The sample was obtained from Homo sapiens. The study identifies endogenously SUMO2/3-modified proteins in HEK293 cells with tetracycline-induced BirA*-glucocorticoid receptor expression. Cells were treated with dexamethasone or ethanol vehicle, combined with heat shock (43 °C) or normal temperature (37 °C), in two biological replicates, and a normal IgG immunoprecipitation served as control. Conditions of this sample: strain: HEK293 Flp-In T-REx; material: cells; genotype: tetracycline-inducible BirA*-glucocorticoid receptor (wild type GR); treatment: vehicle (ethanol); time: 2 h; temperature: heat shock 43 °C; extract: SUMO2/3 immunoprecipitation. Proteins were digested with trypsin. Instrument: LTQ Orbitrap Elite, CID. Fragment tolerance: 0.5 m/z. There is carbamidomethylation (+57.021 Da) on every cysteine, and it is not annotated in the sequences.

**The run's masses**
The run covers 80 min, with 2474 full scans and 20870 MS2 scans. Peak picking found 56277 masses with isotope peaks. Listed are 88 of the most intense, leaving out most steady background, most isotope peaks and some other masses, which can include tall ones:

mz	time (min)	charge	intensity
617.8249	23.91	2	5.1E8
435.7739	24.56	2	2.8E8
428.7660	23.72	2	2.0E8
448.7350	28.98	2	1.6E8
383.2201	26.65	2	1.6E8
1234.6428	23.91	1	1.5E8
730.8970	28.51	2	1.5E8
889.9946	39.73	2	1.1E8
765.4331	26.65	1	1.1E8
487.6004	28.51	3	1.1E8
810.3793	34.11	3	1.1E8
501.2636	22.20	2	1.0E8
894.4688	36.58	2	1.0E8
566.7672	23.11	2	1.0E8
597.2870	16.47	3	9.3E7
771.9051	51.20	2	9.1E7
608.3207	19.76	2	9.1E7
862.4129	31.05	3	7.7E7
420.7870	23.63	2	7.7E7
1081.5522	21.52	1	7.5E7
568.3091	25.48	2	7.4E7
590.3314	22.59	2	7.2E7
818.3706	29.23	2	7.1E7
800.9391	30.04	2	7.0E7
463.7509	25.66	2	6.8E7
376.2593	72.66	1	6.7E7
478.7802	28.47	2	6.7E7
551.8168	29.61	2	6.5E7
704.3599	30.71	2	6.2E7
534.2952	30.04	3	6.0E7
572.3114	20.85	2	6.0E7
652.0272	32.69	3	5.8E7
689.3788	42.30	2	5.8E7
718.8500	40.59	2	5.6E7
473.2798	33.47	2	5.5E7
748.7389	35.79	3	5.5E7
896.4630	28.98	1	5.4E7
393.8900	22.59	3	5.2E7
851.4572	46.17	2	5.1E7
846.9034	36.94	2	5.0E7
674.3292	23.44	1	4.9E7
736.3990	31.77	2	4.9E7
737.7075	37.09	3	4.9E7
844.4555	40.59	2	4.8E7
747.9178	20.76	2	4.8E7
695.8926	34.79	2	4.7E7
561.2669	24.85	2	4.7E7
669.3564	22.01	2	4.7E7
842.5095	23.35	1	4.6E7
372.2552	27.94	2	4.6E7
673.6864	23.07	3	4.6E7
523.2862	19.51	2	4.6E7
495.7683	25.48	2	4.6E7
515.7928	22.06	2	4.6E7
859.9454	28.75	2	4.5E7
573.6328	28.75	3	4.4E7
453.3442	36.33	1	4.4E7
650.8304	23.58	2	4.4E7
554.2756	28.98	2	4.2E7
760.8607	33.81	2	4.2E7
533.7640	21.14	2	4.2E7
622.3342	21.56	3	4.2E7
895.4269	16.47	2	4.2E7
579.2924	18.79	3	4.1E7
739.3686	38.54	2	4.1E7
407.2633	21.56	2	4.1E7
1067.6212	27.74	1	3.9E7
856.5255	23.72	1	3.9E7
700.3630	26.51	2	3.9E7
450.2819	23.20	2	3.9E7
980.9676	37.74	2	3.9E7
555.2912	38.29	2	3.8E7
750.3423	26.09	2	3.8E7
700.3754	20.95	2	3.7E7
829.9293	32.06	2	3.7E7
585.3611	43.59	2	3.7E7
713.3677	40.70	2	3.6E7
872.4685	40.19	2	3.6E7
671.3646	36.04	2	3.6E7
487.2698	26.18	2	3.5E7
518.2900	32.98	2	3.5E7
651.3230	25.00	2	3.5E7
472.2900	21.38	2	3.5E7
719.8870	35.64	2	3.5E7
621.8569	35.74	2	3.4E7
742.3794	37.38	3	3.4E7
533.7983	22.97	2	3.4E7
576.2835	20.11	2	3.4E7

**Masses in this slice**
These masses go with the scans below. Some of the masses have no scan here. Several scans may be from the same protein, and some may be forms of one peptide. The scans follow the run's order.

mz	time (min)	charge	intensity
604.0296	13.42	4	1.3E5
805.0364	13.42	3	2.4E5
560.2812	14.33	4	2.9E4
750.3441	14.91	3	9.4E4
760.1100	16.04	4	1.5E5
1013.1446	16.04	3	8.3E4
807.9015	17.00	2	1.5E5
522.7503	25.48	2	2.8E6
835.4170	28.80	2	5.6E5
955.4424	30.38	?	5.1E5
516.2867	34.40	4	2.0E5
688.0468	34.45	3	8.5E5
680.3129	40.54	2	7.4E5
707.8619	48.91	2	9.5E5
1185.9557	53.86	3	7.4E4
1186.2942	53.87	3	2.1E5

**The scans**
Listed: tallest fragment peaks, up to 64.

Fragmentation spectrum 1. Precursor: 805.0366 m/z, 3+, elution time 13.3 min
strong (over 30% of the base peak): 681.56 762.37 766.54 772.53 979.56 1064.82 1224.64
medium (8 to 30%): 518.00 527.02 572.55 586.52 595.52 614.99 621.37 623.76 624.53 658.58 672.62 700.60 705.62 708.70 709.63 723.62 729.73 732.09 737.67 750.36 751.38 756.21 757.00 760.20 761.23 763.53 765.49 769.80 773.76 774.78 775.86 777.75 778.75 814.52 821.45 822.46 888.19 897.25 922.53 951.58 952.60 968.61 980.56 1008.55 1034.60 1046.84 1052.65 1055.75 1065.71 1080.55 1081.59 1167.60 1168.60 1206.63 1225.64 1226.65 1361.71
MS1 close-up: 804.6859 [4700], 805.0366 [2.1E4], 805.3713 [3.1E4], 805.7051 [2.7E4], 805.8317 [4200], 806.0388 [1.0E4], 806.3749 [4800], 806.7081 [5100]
Marked peaks: 621.37: y6 | 750.36: y7 +E | 821.45: y8 +A | 922.53: y9 +T | 979.56: y10 +G | 1080.55: y11 +T | 1167.60: y12 +S | 1224.64: y13 +G | 1361.71: y14 +H | 681.56: y14++ | 732.09: y15++ +T | 1064.82: y22++ | 762.37: y23+++ +R | 814.52: b8 | 951.58: b9 +H | 1052.65: b10 +T | 527.02: b10++ | 595.52: b11++ +H | 897.25: b18++ | 1034.60: b10-H2O | 614.99: b12-H2O++ | 658.58: b13-H2O++ | 888.19: b18-H2O++ | 751.38: y7 M+1 | 822.46: y8 M+1 | 952.60: b9 M+1 | 980.56: y10 M+1 | 1081.59: y11 M+1 | 1168.60: y12 M+1 | 1225.64: y13 M+1
First choice: ERPSGSSLHTHGSTGTAEGGNMSR (98%)

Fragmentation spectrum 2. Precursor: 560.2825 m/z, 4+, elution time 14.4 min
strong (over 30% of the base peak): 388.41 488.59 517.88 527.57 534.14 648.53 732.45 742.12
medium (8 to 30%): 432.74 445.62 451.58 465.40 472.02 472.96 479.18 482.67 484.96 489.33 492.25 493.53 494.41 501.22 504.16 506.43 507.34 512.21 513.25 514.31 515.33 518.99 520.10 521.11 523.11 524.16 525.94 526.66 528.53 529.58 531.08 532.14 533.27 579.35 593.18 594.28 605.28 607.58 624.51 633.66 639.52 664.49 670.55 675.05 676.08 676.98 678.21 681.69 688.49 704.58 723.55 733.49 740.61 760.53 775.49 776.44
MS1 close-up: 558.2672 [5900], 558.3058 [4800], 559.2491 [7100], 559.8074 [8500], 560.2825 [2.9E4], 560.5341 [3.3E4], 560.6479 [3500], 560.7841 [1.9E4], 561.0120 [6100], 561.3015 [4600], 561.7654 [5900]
Marked peaks: 648.53: y10++ | 488.59: y12+++ +AP | 675.05: b12++ | 388.41: b7++ or y6++ | 732.45: y12++ or b13++ | 775.49: y6 or b7
First choice: EGFLLSKAPEFEDSEEVRR (35%) or PSRPPSHPSAHGSPAPVSTM[Oxidation]PK (15%)
More than one peptide fits the precursor and some of the fragments.

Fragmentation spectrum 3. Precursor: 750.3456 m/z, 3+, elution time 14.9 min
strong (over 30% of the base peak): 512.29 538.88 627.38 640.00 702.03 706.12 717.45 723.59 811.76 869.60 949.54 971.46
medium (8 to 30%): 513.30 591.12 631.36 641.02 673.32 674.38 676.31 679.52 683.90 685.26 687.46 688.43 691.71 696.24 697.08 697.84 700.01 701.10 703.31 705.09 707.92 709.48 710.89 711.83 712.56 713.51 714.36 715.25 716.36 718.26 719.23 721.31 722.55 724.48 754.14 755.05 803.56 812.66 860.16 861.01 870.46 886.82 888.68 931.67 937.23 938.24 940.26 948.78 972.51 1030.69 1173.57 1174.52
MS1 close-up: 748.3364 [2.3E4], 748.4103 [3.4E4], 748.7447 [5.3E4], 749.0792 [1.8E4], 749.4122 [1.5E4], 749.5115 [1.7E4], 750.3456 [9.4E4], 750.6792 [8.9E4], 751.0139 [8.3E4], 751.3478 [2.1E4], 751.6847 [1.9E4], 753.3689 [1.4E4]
Marked peaks: 512.29: y4 | 627.38: y5 +D | 971.46: y8 +NDD | 1173.57: y10 +SD | 709.48: y12++ +ED | 717.45: y18+++ | 676.31: b6 | 538.88: b9++ +RED | 640.00: b11++ +SD | 697.08: b12++ +N | 811.76: b14++ +DD | 869.60: b15++ +D | 513.30: y4 M+1 | 972.51: y8 M+1 | 1174.52: y10 M+1
First choice: VPRPPEREDSDNDDDTHVR (99%)

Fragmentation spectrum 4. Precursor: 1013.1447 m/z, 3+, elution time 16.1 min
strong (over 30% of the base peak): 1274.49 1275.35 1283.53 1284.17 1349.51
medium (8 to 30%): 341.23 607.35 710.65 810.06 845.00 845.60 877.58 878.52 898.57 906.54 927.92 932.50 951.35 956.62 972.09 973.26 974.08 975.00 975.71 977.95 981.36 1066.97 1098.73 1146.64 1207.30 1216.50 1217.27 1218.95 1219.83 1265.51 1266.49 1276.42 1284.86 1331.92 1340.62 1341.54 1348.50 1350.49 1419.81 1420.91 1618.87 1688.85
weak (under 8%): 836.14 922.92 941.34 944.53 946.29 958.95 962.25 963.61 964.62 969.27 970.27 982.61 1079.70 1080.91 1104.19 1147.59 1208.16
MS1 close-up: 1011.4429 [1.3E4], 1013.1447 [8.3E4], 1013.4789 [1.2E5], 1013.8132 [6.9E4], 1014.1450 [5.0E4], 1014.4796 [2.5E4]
Marked peaks: 341.23: y3 +PPK | 607.35: y5 +HE | 906.54: y8 +PSD | 1419.81: y14 | 710.65: y14++ | 1688.85: y17 +PGD | 845.00: y17++ | 1283.53: y26++ | 898.57: y27+++ +K | 951.35: y29+++ +AS | 975.00: y30+++ +A | 1618.87: b17 | 810.06: b17++ | 958.95: b21++ | 1066.97: b23++ +SK | 1216.50: b26++ +PSD | 1284.17: b27++ +H | 932.50: b29+++ +EP | 836.14: y17-H2O++ | 1207.30: b26-H2O++ | 1274.49: y26-H2O++ or y26-NH3++ | 1349.51: b14 or b28++ | 1420.91: y14 M+1
First choice: DAASKPSGEGSFSKPGDGGSPSKPSDHEPPK (90%)

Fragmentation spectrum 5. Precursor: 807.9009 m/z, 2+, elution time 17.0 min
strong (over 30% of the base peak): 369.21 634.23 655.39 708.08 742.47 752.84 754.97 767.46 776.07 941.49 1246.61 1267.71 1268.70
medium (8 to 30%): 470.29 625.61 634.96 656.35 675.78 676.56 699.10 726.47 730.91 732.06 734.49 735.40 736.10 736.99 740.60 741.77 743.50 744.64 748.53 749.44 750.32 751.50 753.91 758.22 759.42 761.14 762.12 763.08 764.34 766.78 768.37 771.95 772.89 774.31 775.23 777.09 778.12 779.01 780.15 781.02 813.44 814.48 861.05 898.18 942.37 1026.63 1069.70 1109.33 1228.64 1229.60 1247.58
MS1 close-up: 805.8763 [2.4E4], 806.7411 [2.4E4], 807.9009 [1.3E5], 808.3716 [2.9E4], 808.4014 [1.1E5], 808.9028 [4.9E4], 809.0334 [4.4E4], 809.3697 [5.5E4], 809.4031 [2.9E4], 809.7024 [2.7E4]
Marked peaks: 369.21: y3 +PPR | 470.29: y4 +T | 655.39: y6 +GQ | 742.47: y7 +S | 813.44: y8 +A | 941.49: y9 +Q | 1069.70: y10 +Q | 1267.71: y12 +PT | 634.23: y12++ | 708.08: y13++ +M[Oxidation] | 751.50: y14++ +S | 1246.61: b12 | 1228.64: b12-H2O | 743.50: y7 M+1 | 814.48: y8 M+1 | 942.37: y9 M+1 | 1247.58: b12 M+1 | 1268.70: y12 M+1
First choice: LSM[Oxidation]PTQQASGQTPPR (99%)

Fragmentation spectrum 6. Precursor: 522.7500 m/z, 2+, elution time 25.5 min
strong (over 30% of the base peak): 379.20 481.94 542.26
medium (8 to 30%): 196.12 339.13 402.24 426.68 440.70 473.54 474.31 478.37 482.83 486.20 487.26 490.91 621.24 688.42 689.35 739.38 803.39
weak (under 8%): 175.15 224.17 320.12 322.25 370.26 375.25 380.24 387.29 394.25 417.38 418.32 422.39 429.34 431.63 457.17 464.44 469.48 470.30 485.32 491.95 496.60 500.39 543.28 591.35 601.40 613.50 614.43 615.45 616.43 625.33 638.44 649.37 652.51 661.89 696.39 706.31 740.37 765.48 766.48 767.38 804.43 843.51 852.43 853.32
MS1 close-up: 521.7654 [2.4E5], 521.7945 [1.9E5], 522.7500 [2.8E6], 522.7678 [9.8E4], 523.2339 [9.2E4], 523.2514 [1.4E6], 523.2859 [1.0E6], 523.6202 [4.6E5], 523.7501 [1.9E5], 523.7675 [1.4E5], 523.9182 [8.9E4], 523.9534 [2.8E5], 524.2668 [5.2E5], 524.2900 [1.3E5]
Marked peaks: 175.15: y1 +R | 322.25: y2 +F | 379.20: y3 +G | 542.26: y4 +Y | 803.39: y6 +NM[Oxidation] | 402.24: y6++ | 224.17: b2-H2O | 339.13: b3-NH3 | 485.32: b4-H2O | 486.20: b4-NH3 | 649.37: b5-NH3 | 706.31: b6-NH3 | 852.43: b7-H2O | 853.32: b7-NH3 | 380.24: y3 M+1 | 487.26: b4-NH3 M+1 | 543.28: y4 M+1 | 804.43: y6 M+1
First choice: QLNM[Oxidation]YGFR (99%)

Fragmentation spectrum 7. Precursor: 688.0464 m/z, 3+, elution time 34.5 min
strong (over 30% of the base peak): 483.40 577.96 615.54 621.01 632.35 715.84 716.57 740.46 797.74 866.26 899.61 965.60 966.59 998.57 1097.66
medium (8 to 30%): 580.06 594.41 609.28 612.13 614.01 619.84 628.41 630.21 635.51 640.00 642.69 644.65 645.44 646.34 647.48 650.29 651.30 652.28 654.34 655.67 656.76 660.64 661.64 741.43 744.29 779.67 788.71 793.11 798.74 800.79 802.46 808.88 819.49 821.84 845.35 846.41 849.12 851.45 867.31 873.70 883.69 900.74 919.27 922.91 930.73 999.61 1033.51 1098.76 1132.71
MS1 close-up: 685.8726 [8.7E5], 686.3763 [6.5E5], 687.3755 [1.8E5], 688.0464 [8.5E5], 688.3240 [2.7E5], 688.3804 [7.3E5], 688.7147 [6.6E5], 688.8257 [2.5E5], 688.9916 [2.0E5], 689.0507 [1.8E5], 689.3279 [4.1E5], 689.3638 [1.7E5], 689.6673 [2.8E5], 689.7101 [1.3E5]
Marked peaks: 740.46: y6 | 965.60: y8 +PQ | 483.40: y8++ | 715.84: y13++ | 797.74: y14++ +Y | 866.26: y15++ +H | 577.96: y15+++ | 615.54: y16+++ +L | 632.35: b5 | 899.61: b8 +PGL | 998.57: b9 +V | 1097.66: b10 +V | 851.45: y7-NH3 | 741.43: y6 M+1 | 900.74: b8 M+1 | 966.59: y8 M+1 | 999.61: b9 M+1 | 1098.76: b10 M+1
First choice: AFLHYPGLVVPQPQRPDK (99%)

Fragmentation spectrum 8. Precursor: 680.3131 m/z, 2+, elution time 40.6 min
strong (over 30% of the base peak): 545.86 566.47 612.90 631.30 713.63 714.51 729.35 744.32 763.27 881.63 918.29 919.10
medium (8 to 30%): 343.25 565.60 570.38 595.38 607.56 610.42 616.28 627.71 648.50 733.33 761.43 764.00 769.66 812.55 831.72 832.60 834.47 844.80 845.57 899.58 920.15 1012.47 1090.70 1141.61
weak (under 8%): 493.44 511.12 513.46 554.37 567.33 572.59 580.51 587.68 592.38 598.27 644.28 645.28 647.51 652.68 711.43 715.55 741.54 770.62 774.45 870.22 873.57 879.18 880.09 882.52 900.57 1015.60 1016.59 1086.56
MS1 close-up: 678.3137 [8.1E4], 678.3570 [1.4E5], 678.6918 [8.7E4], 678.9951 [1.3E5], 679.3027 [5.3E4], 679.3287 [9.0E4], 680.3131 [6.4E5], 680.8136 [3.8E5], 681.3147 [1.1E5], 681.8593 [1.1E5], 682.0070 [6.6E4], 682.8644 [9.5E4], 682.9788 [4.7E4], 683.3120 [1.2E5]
Marked peaks: 631.30: y6 | 744.32: y7 +L | 873.57: y8 +E | 616.28: b5 | 729.35: b6 +L | 1012.47: b9 +PGE | 1141.61: b10 +E | 598.27: b5-H2O | 711.43: b6-H2O
First choice: DLEEELPGEELS (90%)

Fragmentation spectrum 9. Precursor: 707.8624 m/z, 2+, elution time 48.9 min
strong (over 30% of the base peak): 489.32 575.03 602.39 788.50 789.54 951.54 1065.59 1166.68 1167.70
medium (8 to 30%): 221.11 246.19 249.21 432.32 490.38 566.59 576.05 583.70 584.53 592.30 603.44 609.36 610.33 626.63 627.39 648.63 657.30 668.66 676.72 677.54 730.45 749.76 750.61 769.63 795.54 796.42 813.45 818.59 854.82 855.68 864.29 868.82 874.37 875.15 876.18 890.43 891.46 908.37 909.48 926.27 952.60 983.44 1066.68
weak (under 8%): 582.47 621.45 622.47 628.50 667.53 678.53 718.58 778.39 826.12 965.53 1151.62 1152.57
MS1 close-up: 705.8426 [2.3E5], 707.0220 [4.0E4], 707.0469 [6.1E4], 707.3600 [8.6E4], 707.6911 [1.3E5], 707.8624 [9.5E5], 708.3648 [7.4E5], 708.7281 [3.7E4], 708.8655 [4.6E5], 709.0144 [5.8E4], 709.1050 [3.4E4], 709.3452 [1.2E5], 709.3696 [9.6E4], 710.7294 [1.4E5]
Marked peaks: 246.19: y2 +VK | 432.32: y3 +W | 489.32: y4 +G | 602.39: y5 +I | 788.50: y6 +W | 951.54: y7 +Y | 1065.59: y8 +N | 1166.68: y9 +T | 657.30: y10++ +F | 249.21: b2 +TF | 627.39: b5 +TNY | 813.45: b6 +W | 983.44: b8 +IG | 575.03: y9-H2O++ | 609.36: b5-H2O | 610.33: b5-NH3 | 796.42: b6-NH3 | 909.48: b7-NH3 | 965.53: b8-H2O | 1151.62: b9-H2O | 1152.57: b9-NH3 | 221.11: a2 | 490.38: y4 M+1 | 603.44: y5 M+1 | 628.50: b5 M+1 | 789.54: y6 M+1 | 952.60: y7 M+1 | 1066.68: y8 M+1 | 1167.70: y9 M+1
First choice: TFTNYWIGWVK (99%)

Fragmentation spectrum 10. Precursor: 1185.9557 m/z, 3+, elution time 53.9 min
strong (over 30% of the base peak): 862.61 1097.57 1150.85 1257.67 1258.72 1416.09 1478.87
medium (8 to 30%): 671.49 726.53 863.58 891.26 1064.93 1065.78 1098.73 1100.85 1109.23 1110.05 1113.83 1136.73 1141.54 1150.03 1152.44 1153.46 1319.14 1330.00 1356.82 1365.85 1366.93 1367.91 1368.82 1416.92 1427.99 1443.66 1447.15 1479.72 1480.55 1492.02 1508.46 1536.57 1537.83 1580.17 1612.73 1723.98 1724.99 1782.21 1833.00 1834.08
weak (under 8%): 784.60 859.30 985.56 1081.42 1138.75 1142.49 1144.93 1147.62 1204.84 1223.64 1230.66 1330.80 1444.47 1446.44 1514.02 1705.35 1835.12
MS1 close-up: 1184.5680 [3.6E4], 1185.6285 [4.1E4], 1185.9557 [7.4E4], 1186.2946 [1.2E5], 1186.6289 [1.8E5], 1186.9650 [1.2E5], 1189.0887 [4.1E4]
Marked peaks: 671.49: y5 | 784.60: y6 +L | 1097.57: y9 +PTD | 1257.67: y10 +C | 1356.82: y11 +V | 1723.98: y15 | 862.61: y15++ | 1138.75: y20++ | 1416.09: y26++ | 1536.57: y28++ +LQ | 1580.17: y29++ +S | 726.53: b7 | 1136.73: b11 | 1223.64: b12 +S | 1833.00: b18 | 1100.85: b22++ | 1443.66: b28++ | 1492.02: b29++ +P | 1612.73: b31++ +QL | 1098.73: y9 M+1 | 1258.72: y10 M+1 | 1724.99: y15 M+1 | 1834.08: b18 M+1
First choice: QGLVSLQPNQASGPLQTLPQAAVCPTDLPQLWK (99%)

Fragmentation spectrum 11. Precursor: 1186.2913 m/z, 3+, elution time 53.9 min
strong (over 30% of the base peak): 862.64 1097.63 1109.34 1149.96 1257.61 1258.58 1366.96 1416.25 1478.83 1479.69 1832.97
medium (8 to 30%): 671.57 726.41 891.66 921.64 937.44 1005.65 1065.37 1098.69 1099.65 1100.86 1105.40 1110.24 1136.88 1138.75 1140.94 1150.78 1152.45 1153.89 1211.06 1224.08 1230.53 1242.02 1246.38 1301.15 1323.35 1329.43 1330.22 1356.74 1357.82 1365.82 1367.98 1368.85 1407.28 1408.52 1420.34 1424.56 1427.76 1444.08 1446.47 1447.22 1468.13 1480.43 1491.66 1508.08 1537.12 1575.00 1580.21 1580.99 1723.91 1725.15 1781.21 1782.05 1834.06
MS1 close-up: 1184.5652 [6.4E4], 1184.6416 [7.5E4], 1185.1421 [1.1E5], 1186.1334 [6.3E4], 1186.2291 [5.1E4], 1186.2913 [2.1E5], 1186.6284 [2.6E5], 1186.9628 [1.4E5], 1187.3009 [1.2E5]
Marked peaks: 671.57: y5 | 1097.63: y9 | 1257.61: y10 +C | 1356.74: y11 +V | 1427.76: y12 +A | 1723.91: y15 +PQA | 862.64: y15++ | 1138.75: y20++ | 1211.06: y22++ +SG | 1246.38: y23++ +A | 1416.25: y26++ +PN[Deamidated]Q | 1480.43: y27++ +Q | 1537.12: y28++ +L | 1580.21: y29++ +S | 726.41: b7 | 1491.66: b15 | 1230.53: b24++ | 1444.08: b28++ | 1098.69: y9 M+1 | 1258.58: y10 M+1 | 1357.82: y11 M+1
First choice: QGLVSLQPN[Deamidated]QASGPLQTLPQAAVCPTDLPQLWK (40%) or QGLVSLQPNQ[Deamidated]ASGPLQTLPQAAVCPTDLPQLWK (25%) or QGLVSLQPNQASGPLQ[Deamidated]TLPQAAVCPTDLPQLWK (10%) or QGLVSLQPNQASGPLQTLPQAAVCPTDLPQLWK as its M+1 isotope (5%)

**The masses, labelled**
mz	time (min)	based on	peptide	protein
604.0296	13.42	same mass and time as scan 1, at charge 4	ERPSGSSLHTHGSTGTAEGGNMSR	KCTD15
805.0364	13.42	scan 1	ERPSGSSLHTHGSTGTAEGGNMSR	KCTD15
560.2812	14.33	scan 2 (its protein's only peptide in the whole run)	EGFLLSKAPEFEDSEEVRR (only a guess)	TWNK, if the peptide is right (rests on one peptide)
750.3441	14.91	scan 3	VPRPPEREDSDNDDDTHVR	IRS4
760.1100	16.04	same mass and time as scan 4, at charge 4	DAASKPSGEGSFSKPGDGGSPSKPSDHEPPK	IRS4
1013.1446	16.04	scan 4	DAASKPSGEGSFSKPGDGGSPSKPSDHEPPK	IRS4
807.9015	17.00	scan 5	LSM[Oxidation]PTQQASGQTPPR	ELF2
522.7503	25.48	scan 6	QLNM[Oxidation]YGFR	HSF1 (or a close relative)
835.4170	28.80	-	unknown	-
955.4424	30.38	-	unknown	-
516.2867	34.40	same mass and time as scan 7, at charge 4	AFLHYPGLVVPQPQRPDK	ERF
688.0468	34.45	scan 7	AFLHYPGLVVPQPQRPDK	ERF
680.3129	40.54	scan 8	DLEEELPGEELS	FOXP4
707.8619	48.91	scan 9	TFTNYWIGWVK	-
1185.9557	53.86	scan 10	QGLVSLQPNQASGPLQTLPQAAVCPTDLPQLWK	FOXP4
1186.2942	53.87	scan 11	QGLVSLQPN[Deamidated]QASGPLQTLPQAAVCPTDLPQLWK (modification uncertain)	FOXP4

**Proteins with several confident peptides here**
- Scans 3 and 4: 2 peptides of Insulin receptor substrate 4 (IRS4, O14654). These scans cover residues 853-883 and 1222-1240 of its 1257 residues.
- Scans 8, 10 and 11: 2 peptides of Forkhead box protein P4 (FOXP4, Q8IVH2). These scans cover residues 200-232 and 669-680 of its 680 residues.